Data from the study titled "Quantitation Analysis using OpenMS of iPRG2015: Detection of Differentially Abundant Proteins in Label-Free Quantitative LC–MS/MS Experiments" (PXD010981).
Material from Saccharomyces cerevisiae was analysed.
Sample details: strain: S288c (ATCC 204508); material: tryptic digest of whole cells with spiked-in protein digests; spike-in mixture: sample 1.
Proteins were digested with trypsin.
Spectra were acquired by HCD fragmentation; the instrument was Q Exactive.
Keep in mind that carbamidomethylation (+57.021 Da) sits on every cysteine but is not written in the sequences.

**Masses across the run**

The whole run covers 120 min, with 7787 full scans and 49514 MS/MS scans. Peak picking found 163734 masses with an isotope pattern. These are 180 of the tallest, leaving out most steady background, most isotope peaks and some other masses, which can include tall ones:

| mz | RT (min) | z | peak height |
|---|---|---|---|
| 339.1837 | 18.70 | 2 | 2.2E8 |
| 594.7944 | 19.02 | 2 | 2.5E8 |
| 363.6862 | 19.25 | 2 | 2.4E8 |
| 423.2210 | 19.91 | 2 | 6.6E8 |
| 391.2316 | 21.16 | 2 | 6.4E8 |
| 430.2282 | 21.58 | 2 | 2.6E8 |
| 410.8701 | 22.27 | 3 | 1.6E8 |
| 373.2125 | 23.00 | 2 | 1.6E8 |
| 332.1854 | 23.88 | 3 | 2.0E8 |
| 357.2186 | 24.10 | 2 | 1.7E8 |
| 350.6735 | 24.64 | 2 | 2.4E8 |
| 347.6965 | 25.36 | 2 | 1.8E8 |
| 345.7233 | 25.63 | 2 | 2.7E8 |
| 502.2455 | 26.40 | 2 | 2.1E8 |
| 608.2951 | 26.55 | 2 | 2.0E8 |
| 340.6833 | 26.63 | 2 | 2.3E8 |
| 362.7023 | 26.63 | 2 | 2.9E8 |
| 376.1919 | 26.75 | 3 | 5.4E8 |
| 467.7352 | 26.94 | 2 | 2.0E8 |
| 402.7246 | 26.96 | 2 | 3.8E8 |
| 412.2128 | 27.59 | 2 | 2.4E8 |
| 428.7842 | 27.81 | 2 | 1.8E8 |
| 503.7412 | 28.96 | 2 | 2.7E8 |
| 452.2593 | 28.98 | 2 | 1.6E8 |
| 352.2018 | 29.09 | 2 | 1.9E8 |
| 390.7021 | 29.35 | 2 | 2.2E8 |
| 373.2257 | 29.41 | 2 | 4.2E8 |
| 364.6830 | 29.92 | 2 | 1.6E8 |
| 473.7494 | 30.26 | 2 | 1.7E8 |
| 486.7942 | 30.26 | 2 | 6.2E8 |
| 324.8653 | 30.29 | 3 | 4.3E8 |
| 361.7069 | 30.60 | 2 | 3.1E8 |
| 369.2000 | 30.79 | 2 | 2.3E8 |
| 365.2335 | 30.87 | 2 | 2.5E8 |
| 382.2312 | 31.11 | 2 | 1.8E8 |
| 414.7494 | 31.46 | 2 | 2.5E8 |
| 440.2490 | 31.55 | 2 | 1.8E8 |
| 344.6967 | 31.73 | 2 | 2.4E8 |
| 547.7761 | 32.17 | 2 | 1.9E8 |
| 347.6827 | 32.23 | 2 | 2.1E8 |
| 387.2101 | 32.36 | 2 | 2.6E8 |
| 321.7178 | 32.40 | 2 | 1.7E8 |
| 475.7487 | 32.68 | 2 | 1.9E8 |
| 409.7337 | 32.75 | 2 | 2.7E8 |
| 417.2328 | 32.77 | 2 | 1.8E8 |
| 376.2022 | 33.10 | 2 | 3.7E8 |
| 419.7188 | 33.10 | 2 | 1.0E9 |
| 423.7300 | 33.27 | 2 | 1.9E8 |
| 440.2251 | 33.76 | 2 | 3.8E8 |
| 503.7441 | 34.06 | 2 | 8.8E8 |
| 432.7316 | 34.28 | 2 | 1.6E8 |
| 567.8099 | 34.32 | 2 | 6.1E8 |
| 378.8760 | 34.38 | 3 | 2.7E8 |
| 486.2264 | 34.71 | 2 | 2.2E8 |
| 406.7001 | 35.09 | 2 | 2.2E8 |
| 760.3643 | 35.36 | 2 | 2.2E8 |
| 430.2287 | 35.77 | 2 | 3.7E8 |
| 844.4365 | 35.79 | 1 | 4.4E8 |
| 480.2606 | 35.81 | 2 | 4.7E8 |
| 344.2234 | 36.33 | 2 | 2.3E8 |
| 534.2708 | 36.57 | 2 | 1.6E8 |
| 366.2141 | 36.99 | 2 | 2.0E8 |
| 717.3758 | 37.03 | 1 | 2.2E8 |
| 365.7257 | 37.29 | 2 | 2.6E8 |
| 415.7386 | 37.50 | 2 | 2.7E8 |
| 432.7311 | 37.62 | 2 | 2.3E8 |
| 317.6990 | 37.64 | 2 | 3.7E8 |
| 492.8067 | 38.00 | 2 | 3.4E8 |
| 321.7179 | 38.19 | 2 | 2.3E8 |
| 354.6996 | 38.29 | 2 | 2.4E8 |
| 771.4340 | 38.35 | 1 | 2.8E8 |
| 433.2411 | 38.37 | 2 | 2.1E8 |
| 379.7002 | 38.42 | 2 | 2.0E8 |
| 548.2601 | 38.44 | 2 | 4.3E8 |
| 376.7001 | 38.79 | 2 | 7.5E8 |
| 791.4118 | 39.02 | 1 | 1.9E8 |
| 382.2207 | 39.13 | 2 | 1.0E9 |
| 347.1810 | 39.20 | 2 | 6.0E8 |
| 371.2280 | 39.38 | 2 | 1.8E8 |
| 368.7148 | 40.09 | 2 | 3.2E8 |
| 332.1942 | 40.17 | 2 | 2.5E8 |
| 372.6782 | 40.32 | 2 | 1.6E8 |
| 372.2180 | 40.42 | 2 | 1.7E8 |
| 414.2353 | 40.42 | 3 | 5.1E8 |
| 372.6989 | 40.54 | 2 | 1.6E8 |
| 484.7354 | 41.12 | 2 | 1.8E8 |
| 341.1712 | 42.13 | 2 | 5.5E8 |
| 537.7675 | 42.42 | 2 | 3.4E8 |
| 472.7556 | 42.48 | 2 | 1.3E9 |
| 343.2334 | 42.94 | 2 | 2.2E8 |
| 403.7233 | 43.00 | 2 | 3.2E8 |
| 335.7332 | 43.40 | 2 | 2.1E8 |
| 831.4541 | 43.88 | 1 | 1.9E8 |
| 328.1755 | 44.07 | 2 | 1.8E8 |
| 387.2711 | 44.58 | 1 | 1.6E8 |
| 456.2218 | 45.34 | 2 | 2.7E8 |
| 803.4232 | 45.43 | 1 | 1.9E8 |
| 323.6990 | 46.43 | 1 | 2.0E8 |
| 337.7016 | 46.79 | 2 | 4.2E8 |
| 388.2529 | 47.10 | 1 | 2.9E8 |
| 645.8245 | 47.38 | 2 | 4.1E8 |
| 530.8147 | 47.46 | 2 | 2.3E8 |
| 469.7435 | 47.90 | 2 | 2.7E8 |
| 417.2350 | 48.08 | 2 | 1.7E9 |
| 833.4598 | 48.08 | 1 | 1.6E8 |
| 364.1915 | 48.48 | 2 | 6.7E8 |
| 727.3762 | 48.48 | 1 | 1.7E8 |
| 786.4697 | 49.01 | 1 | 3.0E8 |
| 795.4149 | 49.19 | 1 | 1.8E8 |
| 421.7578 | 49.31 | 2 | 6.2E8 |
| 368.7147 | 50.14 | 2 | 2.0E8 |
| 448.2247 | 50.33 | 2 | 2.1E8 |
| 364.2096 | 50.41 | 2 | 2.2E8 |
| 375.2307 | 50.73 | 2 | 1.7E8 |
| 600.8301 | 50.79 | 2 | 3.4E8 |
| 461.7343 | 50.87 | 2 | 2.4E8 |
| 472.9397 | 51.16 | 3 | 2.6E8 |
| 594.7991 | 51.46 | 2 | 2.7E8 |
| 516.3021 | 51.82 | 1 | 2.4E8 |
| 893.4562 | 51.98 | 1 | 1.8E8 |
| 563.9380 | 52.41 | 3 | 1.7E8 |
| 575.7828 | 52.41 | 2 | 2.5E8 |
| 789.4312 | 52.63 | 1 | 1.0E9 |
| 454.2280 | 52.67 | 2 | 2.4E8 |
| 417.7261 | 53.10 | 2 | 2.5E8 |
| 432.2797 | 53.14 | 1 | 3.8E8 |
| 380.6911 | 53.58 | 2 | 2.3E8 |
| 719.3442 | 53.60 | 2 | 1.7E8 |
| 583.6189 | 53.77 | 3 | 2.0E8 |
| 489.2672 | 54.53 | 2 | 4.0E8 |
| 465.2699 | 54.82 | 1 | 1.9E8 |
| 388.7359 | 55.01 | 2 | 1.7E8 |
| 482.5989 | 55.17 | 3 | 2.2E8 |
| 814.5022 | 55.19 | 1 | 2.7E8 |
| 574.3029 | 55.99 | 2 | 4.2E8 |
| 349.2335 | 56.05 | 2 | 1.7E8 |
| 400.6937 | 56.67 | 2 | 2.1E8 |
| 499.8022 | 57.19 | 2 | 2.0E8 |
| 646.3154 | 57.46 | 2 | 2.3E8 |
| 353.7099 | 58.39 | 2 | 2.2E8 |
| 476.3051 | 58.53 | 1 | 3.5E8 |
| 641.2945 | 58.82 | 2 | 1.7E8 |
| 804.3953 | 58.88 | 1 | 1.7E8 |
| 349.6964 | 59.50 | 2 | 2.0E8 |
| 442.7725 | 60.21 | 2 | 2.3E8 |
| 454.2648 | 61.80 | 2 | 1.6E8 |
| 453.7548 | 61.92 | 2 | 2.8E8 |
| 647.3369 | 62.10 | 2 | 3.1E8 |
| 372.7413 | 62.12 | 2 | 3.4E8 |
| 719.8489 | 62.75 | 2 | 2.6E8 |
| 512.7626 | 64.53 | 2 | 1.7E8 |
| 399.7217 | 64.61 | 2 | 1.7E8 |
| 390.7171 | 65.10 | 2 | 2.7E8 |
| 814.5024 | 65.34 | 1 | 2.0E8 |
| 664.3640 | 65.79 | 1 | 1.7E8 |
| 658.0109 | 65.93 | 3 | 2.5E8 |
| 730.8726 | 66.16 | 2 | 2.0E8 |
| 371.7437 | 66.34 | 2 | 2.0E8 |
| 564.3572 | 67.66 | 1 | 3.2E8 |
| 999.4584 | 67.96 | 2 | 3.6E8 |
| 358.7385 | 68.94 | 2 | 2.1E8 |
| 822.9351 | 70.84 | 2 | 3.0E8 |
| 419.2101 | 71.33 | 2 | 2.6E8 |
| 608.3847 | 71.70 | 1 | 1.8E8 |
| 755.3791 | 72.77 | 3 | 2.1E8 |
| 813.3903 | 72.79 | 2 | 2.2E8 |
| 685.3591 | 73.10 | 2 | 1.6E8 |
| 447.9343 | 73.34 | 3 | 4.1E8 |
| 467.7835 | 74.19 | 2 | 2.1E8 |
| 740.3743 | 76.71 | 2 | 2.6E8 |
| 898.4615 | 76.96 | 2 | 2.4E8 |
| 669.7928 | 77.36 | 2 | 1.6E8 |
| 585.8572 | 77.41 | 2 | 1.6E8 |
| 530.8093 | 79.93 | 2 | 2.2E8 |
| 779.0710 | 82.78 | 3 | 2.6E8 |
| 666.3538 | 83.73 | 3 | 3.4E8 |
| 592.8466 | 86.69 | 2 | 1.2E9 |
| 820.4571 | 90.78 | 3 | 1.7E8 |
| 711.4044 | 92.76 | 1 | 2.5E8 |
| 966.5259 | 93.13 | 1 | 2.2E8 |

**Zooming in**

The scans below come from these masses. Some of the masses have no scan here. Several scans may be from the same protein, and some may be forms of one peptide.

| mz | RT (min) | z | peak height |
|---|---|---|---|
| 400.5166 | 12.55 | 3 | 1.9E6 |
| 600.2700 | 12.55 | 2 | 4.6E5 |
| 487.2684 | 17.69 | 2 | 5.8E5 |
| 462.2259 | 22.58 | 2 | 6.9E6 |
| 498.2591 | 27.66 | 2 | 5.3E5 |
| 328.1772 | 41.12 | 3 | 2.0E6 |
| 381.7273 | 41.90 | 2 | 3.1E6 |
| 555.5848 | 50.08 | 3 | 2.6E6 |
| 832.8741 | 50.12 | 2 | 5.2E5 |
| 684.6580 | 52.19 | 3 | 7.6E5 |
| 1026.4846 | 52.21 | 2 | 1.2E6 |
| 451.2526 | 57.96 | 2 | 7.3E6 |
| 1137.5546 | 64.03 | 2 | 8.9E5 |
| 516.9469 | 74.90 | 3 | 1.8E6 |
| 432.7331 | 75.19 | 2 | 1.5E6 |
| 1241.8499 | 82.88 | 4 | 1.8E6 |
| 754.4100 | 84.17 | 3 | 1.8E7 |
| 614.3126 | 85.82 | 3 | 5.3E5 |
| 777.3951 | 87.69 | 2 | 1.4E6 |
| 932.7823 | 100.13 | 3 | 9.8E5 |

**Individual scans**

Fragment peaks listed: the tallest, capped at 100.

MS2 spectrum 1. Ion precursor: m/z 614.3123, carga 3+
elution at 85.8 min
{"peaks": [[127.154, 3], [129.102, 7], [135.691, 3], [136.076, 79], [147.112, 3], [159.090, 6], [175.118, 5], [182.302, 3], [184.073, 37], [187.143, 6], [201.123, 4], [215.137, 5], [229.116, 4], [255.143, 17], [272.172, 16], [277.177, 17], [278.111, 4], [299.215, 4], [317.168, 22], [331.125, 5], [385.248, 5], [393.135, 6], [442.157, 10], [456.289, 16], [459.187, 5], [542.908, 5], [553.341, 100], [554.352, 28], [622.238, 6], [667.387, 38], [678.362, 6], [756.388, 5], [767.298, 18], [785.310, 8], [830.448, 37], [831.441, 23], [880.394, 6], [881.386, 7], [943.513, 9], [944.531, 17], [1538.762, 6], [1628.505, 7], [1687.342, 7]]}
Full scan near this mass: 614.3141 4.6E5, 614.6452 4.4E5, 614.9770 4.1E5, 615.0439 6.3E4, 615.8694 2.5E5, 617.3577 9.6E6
Match: QTNDYYILYNPALPR - very high
Source protein: General transcriptional corepressor TUP1 (TUP1, P16649)
Fragment assignments: [(136.076, "imm. Y"), (175.118, "y1"), (255.143, "y2-NH3"), (272.172, "y2"), (277.177, "y5++"), (278.111, "YN internal"), (331.125, "TND internal"), (442.157, "b4-NH3"), (456.289, "y4"), (459.187, "b4"), (553.341, "y5"), (622.238, "b5"), (667.387, "y6"), (767.298, "b6-H2O"), (785.310, "b6"), (830.448, "y7"), (880.394, "b7-H2O")]

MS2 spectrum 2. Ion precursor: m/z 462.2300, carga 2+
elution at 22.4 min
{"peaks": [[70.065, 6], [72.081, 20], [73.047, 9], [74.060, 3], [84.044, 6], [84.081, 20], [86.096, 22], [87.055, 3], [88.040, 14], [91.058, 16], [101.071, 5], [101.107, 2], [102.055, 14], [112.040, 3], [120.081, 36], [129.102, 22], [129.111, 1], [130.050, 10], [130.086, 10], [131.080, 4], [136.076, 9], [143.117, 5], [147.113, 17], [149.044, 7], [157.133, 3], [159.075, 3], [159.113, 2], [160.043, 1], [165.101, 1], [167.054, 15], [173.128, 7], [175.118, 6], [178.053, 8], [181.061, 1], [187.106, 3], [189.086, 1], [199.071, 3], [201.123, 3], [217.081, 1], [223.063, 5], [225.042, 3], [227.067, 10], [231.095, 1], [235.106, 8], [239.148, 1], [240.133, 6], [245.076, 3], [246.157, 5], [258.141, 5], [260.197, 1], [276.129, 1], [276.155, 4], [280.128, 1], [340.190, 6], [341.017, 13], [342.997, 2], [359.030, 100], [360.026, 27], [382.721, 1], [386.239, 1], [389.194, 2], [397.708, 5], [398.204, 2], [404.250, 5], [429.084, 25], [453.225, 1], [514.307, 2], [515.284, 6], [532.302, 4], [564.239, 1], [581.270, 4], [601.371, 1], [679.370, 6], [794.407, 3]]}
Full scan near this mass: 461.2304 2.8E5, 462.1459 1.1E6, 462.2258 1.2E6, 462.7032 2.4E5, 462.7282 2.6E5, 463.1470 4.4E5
Match: (ac)-SDFQKEK - high
Source protein: Small ribosomal subunit protein uS10 (RPS20, P38701)
Fragment assignments: [(84.044, "imm. E-H2O"), (84.081, "imm. K-NH3"), (88.040, "imm. D"), (101.071, "imm. Q"), (101.107, "imm. K"), (102.055, "a1"), (120.081, "imm. F"), (129.102, "y1-H2O"), (130.050, "b1"), (130.086, "y1-NH3"), (147.113, "y1"), (217.081, "a2"), (227.067, "b2-H2O"), (245.076, "b2"), (258.141, "y2-H2O"), (276.155, "y2"), (340.190, "y5++"), (386.239, "y3-H2O"), (389.194, "y6-NH3++"), (397.708, "y6++"), (404.250, "y3"), (453.225, "parent-H2O++"), (514.307, "y4-H2O"), (515.284, "y4-NH3"), (532.302, "y4"), (679.370, "y5"), (794.407, "y6")]

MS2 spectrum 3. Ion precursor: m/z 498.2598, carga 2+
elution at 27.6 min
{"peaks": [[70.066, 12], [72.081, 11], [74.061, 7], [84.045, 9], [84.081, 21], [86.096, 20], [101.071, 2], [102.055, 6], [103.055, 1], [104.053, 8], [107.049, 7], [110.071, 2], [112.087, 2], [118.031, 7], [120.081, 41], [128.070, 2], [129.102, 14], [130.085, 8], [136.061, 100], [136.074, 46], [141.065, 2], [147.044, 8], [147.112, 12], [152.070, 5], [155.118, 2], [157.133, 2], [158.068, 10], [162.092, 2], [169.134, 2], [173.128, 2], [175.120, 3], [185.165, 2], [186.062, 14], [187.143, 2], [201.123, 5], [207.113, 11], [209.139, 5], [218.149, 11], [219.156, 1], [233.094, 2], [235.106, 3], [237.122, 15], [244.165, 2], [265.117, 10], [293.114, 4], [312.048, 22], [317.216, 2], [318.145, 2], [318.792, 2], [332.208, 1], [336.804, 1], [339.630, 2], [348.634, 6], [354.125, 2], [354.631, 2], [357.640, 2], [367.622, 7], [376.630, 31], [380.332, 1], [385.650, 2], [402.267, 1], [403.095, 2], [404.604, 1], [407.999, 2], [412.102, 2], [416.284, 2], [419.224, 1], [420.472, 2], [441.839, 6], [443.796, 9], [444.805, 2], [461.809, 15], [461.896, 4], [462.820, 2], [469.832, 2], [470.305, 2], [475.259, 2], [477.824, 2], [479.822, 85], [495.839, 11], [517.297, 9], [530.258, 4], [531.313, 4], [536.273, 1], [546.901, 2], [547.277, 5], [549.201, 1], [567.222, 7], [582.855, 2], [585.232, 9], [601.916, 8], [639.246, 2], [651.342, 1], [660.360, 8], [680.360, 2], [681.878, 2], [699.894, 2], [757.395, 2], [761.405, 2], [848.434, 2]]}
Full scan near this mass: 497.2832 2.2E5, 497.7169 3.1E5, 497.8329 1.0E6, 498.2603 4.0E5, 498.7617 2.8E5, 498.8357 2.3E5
Match: FSTIQQGSK - high
Source protein: Inorganic pyrophosphatase, mitochondrial (PPA2, P28239)
Fragment assignments: [(84.045, "imm. Q-NH3"), (84.081, "imm. K-NH3"), (86.096, "imm. L/I"), (101.071, "imm. Q"), (120.081, "imm. F"), (129.102, "y1-H2O"), (130.085, "y1-NH3"), (147.112, "y1"), (207.113, "a2"), (235.106, "b2"), (318.145, "b3-H2O"), (419.224, "y4"), (530.258, "y5-NH3"), (547.277, "y5"), (660.360, "y6"), (761.405, "y7"), (848.434, "y8")]

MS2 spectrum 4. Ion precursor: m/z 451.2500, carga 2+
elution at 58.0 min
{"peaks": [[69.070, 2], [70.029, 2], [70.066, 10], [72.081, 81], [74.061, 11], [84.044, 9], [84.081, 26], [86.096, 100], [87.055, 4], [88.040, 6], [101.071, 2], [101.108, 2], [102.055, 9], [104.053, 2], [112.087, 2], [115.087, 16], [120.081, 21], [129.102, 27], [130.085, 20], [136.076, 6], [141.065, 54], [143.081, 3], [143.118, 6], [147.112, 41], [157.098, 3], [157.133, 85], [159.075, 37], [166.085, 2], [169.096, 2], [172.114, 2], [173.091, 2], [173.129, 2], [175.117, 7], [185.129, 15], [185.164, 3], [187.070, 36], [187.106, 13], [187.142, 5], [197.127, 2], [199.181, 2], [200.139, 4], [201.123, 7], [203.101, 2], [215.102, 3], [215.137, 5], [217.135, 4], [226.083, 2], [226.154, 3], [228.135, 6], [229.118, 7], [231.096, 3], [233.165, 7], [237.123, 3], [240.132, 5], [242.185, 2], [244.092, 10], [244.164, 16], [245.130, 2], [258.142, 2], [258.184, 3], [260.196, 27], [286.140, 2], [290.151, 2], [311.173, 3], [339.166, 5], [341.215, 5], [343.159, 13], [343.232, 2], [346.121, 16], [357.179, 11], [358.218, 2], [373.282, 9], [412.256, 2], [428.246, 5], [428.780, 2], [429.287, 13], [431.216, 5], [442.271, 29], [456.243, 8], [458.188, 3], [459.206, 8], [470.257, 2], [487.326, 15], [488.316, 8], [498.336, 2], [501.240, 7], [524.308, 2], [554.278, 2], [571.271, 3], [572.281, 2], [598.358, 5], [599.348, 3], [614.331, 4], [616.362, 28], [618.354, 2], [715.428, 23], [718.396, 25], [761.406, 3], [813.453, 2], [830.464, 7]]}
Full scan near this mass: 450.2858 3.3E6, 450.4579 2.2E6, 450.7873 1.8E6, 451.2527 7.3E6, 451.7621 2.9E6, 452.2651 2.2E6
Match: ADVENLLK - very high
Source protein: Glycine dehydrogenase (decarboxylating), mitochondrial (GCV2, P49095)
Fragment assignments: [(72.081, "imm. V"), (84.044, "imm. E-H2O"), (84.081, "imm. K-NH3"), (86.096, "imm. L/I"), (87.055, "imm. N"), (88.040, "imm. D"), (101.108, "imm. K"), (102.055, "imm. E"), (129.102, "y1-H2O"), (130.085, "y1-NH3"), (147.112, "y1"), (159.075, "a2"), (187.070, "b2"), (187.106, "DV-CO internal"), (200.139, "NL-CO internal"), (201.123, "VE-CO internal"), (215.102, "DV internal"), (226.083, "EN-H2O internal"), (228.135, "NL internal"), (229.118, "VE internal"), (242.185, "y2-H2O"), (244.092, "EN internal"), (244.164, "y4++"), (258.142, "a3"), (260.196, "y2"), (286.140, "b3"), (339.166, "ENL-H2O internal"), (341.215, "NLL internal"), (343.159, "VEN internal"), (357.179, "ENL internal"), (358.218, "y6++"), (373.282, "y3"), (456.243, "VENL internal"), (458.188, "DVEN internal"), (470.257, "ENLL internal"), (487.326, "y4"), (598.358, "y5-H2O"), (599.348, "y5-NH3"), (616.362, "y5"), (715.428, "y6"), (830.464, "y7")]

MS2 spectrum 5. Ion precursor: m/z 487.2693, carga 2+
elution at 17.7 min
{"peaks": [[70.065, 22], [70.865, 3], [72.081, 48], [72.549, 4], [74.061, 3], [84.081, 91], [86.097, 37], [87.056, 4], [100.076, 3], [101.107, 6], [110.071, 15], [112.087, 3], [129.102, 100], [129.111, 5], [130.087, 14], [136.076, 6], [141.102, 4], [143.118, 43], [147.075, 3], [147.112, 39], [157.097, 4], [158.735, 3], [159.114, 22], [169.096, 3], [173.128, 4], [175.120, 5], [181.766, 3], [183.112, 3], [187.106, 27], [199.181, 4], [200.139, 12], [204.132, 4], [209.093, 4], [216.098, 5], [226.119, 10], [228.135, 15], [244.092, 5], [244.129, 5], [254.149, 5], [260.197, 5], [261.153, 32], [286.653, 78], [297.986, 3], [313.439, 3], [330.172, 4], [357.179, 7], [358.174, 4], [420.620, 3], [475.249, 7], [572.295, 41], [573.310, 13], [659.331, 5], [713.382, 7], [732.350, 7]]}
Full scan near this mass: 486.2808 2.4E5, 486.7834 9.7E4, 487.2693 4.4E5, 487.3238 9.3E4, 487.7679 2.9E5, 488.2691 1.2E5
Match: not identified

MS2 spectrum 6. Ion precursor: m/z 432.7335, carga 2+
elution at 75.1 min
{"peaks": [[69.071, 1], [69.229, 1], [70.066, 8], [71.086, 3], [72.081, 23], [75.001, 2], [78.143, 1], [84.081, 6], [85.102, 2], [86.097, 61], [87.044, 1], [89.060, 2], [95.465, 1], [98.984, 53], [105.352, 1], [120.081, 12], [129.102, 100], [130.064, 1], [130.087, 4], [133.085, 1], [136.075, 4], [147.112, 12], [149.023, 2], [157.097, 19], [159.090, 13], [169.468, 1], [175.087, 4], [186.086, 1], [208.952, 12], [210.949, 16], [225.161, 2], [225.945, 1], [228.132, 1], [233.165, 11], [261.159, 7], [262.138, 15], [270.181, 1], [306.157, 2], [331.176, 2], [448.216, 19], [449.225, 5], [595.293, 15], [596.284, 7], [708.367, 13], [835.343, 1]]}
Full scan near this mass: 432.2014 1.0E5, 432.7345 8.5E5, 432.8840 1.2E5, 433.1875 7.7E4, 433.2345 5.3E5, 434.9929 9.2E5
Match: GVLFWDK - very high
Source protein: General transcriptional corepressor TUP1 (TUP1, P16649)
Fragment assignments: [(72.081, "imm. V"), (84.081, "imm. K-NH3"), (86.097, "imm. L/I"), (120.081, "imm. F"), (129.102, "a2"), (130.087, "y1-NH3"), (147.112, "y1"), (157.097, "b2"), (159.090, "imm. W"), (233.165, "LF-CO internal"), (261.159, "LF internal"), (262.138, "y2"), (270.181, "b3"), (448.216, "y3"), (595.293, "y4"), (708.367, "y5")]

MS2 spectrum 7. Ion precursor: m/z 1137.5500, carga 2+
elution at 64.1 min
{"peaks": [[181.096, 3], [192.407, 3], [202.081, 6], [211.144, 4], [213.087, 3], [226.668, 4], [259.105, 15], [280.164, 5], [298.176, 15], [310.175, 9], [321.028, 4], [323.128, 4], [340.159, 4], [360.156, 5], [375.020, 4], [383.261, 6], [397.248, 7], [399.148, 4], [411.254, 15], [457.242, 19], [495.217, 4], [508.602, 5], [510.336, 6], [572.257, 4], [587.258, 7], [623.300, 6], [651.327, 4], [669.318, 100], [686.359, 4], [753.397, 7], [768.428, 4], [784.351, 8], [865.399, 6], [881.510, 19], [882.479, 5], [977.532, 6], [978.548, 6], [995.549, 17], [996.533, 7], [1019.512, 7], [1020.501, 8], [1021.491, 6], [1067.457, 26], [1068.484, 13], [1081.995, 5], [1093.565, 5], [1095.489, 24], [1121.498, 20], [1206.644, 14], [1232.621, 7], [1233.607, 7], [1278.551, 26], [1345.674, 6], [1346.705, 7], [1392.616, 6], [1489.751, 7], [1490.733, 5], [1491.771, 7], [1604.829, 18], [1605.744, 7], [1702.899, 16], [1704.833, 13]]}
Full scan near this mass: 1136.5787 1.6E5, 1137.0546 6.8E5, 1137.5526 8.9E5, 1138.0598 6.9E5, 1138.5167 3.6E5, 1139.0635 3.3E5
Match: IPTVVQDKNPNPADDPDFYK picked at isotope +1 - high
Source protein: Carboxypeptidase S (CPS1, P27614)
Fragment assignments: [(211.144, "b2"), (213.087, "DP internal"), (280.164, "PTV-H2O internal"), (298.176, "PTV internal"), (310.175, "y2"), (360.156, "PDF internal"), (383.261, "a4"), (399.148, "PADD internal"), (411.254, "b4"), (457.242, "y3"), (495.217, "PNPAD internal"), (510.336, "b5"), (651.327, "y5-H2O"), (669.318, "y5"), (784.351, "y6"), (881.510, "b8"), (977.532, "b9-H2O"), (995.549, "b9"), (1067.457, "y9"), (1206.644, "b11"), (1278.551, "y11"), (1392.616, "y12"), (1489.751, "b14")]

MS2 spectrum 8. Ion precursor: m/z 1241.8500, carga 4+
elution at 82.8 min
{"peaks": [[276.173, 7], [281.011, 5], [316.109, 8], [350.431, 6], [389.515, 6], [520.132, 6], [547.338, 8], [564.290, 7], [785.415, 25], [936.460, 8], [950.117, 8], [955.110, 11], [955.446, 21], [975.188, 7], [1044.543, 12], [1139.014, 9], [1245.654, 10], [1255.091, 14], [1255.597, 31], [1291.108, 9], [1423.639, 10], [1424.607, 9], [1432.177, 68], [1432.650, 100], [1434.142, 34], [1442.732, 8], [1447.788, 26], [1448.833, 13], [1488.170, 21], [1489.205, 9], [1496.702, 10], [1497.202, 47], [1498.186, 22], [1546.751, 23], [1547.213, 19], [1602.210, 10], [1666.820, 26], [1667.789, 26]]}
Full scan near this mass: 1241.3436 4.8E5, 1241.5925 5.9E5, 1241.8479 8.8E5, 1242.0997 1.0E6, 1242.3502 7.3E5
Match: no reliable match

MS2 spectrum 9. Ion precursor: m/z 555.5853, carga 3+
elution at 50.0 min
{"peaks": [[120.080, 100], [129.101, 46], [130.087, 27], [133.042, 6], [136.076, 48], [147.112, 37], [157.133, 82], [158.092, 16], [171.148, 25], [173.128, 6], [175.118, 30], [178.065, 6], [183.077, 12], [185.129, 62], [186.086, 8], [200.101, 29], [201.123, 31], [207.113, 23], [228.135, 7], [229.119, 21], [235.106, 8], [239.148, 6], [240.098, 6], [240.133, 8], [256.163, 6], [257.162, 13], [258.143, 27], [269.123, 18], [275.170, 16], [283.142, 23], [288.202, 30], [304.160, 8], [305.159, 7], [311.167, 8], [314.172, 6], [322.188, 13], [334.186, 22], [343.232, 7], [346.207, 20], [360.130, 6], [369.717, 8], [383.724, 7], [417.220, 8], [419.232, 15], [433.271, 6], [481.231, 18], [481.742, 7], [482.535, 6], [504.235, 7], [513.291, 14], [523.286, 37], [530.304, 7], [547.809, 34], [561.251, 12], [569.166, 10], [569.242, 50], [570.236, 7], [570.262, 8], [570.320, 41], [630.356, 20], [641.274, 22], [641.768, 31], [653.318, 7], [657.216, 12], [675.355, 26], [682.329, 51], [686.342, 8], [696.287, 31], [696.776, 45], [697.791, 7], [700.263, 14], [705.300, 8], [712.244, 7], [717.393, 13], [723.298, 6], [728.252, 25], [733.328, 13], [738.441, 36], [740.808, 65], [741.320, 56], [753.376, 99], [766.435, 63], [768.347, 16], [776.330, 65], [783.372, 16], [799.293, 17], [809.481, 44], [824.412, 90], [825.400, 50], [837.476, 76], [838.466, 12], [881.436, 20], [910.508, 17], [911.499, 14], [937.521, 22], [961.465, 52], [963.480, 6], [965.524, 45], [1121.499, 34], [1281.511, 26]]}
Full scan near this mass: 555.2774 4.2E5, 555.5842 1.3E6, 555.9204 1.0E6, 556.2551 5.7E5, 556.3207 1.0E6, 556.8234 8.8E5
Match: IAAQCCHAALSCFR - very high
Source protein: Peptidyl-tRNA hydrolase 2 (PTH2, P34222)
Fragment assignments: [(120.080, "imm. F"), (133.042, "imm. C(cam)"), (157.133, "a2"), (158.092, "y1-NH3"), (175.118, "y1"), (185.129, "b2"), (256.163, "b3"), (305.159, "y2-NH3"), (322.188, "y2"), (360.130, "AQC internal"), (481.231, "y8++"), (561.251, "y9++"), (569.242, "y4"), (641.274, "y10++"), (682.329, "y5"), (696.287, "y11-H2O++"), (696.776, "y11-NH3++"), (705.300, "y11++"), (740.808, "y12++"), (753.376, "y6"), (776.330, "y13++"), (824.412, "y7"), (961.465, "y8"), (1121.499, "y9"), (1281.511, "y10")]

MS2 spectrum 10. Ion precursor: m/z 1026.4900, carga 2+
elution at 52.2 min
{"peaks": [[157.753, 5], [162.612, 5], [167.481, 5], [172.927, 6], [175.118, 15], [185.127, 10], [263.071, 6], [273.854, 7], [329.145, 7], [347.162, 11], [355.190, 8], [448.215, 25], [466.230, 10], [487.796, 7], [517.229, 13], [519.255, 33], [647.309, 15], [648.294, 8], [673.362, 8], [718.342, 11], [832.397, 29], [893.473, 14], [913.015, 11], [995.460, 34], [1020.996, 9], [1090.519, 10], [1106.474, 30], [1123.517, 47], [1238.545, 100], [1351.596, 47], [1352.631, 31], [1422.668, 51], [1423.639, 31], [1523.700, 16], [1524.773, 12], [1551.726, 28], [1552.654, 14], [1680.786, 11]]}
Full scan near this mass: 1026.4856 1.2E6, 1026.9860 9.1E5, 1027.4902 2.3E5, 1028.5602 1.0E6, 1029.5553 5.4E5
Match: IATSQEAIDQYNAQATGDR - high
Source protein: Succinate dehydrogenase assembly factor 4, mitochondrial (SDH8, P38345)
Fragment assignments: [(175.118, "y1"), (185.127, "b2"), (329.145, "QEA internal"), (347.162, "y3"), (448.215, "y4"), (519.255, "y5"), (647.309, "y6"), (718.342, "y7"), (832.397, "y8"), (995.460, "y9"), (1106.474, "y10-NH3"), (1123.517, "y10"), (1238.545, "y11"), (1422.668, "y13"), (1551.726, "y14")]

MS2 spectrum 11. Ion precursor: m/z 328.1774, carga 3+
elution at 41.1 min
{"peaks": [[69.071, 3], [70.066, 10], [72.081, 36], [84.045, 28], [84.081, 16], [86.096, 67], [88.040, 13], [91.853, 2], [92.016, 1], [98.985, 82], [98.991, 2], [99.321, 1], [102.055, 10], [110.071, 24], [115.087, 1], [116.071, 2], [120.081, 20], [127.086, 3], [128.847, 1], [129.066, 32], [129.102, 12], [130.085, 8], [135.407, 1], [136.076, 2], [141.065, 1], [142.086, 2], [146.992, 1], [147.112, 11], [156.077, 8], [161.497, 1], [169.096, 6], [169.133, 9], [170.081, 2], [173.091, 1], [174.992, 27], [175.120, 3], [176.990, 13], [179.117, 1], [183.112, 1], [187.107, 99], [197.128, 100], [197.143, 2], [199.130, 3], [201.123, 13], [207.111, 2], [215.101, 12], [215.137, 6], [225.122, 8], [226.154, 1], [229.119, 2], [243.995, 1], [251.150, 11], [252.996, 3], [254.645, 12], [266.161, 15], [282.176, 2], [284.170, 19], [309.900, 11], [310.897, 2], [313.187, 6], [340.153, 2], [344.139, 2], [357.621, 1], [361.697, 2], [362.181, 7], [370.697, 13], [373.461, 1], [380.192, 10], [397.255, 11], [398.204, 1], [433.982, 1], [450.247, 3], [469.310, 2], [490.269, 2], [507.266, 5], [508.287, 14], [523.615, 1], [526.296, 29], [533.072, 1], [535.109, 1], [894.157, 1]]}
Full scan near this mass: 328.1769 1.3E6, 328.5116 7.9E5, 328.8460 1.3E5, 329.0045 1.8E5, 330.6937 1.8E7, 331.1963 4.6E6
Match: EIDVELHK - very high
Source protein: General transcriptional corepressor TUP1 (TUP1, P16649)
Fragment assignments: [(72.081, "imm. V"), (84.045, "imm. E-H2O"), (84.081, "imm. K-NH3"), (86.096, "imm. L/I"), (88.040, "imm. D"), (102.055, "a1"), (110.071, "imm. H"), (129.102, "y1-H2O"), (130.085, "y1-NH3"), (147.112, "y1"), (199.130, "y3++"), (215.137, "a2"), (225.122, "b2-H2O"), (254.645, "y4-H2O++"), (266.161, "y2-H2O"), (284.170, "y2"), (313.187, "y5++"), (340.153, "b3-H2O"), (361.697, "y6-H2O++"), (362.181, "y6-NH3++"), (370.697, "y6++"), (380.192, "ELH internal"), (397.255, "y3"), (508.287, "y4-H2O"), (526.296, "y4")]

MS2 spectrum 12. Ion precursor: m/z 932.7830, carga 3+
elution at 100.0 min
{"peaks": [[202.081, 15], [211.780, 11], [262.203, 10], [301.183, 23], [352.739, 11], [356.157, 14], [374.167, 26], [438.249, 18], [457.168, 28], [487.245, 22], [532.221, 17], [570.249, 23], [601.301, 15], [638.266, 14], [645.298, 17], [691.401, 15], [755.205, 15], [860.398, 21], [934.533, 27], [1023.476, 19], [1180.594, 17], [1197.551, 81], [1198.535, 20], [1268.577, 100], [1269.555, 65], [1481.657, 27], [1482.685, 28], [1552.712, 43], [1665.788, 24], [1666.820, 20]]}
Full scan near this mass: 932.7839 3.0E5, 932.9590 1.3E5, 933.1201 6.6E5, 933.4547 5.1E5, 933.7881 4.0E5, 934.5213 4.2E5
Match: ATSNICTAQALLANVASSYCVYHGPK - high
Source protein: Glycine dehydrogenase (decarboxylating), mitochondrial (GCV2, P49095)
Fragment assignments: [(202.081, "SN internal"), (301.183, "y3"), (356.157, "b4-H2O"), (374.167, "b4"), (438.249, "y4"), (487.245, "b5"), (601.301, "y5"), (860.398, "y7"), (1023.476, "y8"), (1197.551, "y10"), (1268.577, "y11"), (1481.657, "y13"), (1552.712, "y14"), (1665.788, "y15")]

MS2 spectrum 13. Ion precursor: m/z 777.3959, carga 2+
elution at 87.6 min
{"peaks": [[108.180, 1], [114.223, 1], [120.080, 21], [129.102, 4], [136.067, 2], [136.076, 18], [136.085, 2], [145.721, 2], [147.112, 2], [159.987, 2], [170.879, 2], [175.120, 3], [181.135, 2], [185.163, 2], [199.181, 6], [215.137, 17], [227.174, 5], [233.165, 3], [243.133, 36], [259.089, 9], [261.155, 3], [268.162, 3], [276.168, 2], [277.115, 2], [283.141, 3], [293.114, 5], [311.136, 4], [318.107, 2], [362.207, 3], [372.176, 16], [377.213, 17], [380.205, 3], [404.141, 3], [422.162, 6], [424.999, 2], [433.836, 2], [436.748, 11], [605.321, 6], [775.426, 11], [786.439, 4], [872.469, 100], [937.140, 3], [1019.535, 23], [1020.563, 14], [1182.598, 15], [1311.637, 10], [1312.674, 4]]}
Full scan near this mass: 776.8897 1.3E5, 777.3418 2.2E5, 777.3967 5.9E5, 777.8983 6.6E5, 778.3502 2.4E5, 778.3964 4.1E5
Match: IEEYFPGILDTTR - very high
Source protein: Inorganic pyrophosphatase, mitochondrial (PPA2, P28239)
Fragment assignments: [(120.080, "imm. F"), (136.076, "imm. Y"), (175.120, "y1"), (199.181, "IL-CO internal"), (215.137, "a2"), (227.174, "IL internal"), (243.133, "b2"), (259.089, "EE internal"), (268.162, "PGI internal"), (276.168, "y2"), (283.141, "YF-CO internal"), (293.114, "EY internal"), (311.136, "YF internal"), (372.176, "b3"), (377.213, "y3"), (436.748, "y8++"), (605.321, "y5"), (775.426, "y7"), (872.469, "y8"), (1019.535, "y9"), (1182.598, "y10"), (1311.637, "y11")]

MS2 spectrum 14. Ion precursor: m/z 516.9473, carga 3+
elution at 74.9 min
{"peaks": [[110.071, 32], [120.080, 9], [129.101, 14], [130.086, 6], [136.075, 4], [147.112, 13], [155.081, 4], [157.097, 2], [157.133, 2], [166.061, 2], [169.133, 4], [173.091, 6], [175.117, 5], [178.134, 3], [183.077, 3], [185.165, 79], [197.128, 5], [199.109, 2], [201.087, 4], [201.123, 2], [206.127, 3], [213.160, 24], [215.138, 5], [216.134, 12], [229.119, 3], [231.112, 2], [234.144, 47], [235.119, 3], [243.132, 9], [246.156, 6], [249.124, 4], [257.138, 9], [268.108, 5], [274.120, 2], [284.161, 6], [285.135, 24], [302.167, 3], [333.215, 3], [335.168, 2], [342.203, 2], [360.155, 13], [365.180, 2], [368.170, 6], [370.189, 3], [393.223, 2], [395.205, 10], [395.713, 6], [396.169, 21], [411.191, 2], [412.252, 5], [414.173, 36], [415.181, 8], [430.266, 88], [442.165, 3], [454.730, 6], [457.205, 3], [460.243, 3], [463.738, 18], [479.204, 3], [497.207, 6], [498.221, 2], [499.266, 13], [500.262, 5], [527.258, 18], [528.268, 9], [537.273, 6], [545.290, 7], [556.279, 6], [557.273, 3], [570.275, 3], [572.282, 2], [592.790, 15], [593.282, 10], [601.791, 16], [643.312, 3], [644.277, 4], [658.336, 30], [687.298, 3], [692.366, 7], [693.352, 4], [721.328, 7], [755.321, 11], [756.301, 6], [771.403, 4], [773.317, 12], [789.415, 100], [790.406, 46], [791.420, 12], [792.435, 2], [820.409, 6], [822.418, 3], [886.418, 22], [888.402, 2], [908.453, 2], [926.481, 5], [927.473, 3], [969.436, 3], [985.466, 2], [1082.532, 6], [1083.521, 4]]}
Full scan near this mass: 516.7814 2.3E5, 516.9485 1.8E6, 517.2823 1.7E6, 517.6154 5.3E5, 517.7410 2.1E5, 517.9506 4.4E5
Match: none found

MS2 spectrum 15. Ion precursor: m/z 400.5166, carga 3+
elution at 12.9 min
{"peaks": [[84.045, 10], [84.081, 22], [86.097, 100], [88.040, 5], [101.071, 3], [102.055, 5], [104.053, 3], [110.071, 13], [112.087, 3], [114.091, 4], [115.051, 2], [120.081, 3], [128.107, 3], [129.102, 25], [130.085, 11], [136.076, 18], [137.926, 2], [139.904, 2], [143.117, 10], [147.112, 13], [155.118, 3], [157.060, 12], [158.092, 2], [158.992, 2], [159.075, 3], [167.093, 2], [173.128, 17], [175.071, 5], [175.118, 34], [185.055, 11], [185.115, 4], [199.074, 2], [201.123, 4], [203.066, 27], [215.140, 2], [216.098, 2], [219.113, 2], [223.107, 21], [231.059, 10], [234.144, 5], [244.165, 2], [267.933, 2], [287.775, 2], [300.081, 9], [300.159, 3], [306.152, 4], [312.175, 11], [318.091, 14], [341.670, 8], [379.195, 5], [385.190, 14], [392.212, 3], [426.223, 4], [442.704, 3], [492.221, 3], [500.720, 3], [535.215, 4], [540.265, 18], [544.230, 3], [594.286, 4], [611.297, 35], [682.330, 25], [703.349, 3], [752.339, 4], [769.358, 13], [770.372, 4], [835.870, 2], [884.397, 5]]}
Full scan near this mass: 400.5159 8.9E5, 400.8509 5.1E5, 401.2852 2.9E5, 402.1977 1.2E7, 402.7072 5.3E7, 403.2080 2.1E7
Match: LSDDSAANNHR - very high
Source protein: General transcriptional corepressor TUP1 (TUP1, P16649)
Fragment assignments: [(86.097, "imm. L/I"), (88.040, "imm. D"), (110.071, "imm. H"), (112.087, "imm. R-NH3"), (158.092, "y1-NH3"), (159.075, "SA internal"), (173.128, "a2"), (175.071, "SD-CO internal"), (175.118, "y1"), (185.055, "SD-H2O internal"), (201.123, "b2"), (203.066, "SD internal"), (231.059, "DD internal"), (300.081, "SDD-H2O internal"), (306.152, "y5++"), (312.175, "y2"), (318.091, "SDD internal"), (341.670, "y6++"), (385.190, "y7++"), (426.223, "y3"), (442.704, "y8++"), (535.215, "y10-NH3++"), (540.265, "y4"), (594.286, "y5-NH3"), (611.297, "y5"), (682.330, "y6"), (752.339, "y7-NH3"), (769.358, "y7"), (884.397, "y8")]

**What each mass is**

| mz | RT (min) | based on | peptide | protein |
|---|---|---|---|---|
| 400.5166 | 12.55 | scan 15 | LSDDSAANNHR | TUP1 |
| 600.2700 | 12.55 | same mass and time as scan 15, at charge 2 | LSDDSAANNHR | TUP1 |
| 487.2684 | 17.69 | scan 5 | unknown | - |
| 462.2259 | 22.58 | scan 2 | (ac)-SDFQKEK | RPS20 |
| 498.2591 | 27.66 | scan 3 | FSTIQQGSK | PPA2 |
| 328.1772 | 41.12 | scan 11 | EIDVELHK | TUP1 |
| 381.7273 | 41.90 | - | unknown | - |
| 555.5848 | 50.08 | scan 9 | IAAQCCHAALSCFR | PTH2 |
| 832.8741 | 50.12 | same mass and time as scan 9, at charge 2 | IAAQCCHAALSCFR | PTH2 |
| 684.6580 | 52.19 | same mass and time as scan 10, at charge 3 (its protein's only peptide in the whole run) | IATSQEAIDQYNAQATGDR | SDH8 (rests on one peptide) |
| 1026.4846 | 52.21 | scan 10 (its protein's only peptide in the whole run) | IATSQEAIDQYNAQATGDR | SDH8 (rests on one peptide) |
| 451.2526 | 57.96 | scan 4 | ADVENLLK | GCV2 |
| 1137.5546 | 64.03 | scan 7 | IPTVVQDKNPNPADDPDFYK picked at isotope +1 | CPS1 |
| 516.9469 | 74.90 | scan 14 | unknown | - |
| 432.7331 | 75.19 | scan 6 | GVLFWDK | TUP1 |
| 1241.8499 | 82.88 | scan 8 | unknown | - |
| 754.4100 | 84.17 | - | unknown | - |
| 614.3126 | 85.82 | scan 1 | QTNDYYILYNPALPR | TUP1 |
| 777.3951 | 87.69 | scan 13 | IEEYFPGILDTTR | PPA2 |
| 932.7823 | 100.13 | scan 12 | ATSNICTAQALLANVASSYCVYHGPK | GCV2 |

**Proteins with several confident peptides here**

- Scans 1, 6, 11 and 15: 4 peptides of General transcriptional corepressor TUP1 (TUP1, P16649). These scans cover residues 317-339, 381-391 and 653-659 of its 713 residues.
- Scans 3 and 13: 2 peptides of Inorganic pyrophosphatase, mitochondrial (PPA2, P28239). These scans cover residues 34-42 and 211-223 of its 310 residues.
- Scans 4 and 12: 2 peptides of Glycine dehydrogenase (decarboxylating), mitochondrial (GCV2, P49095). These scans cover residues 395-420 and 502-509 of its 1034 residues.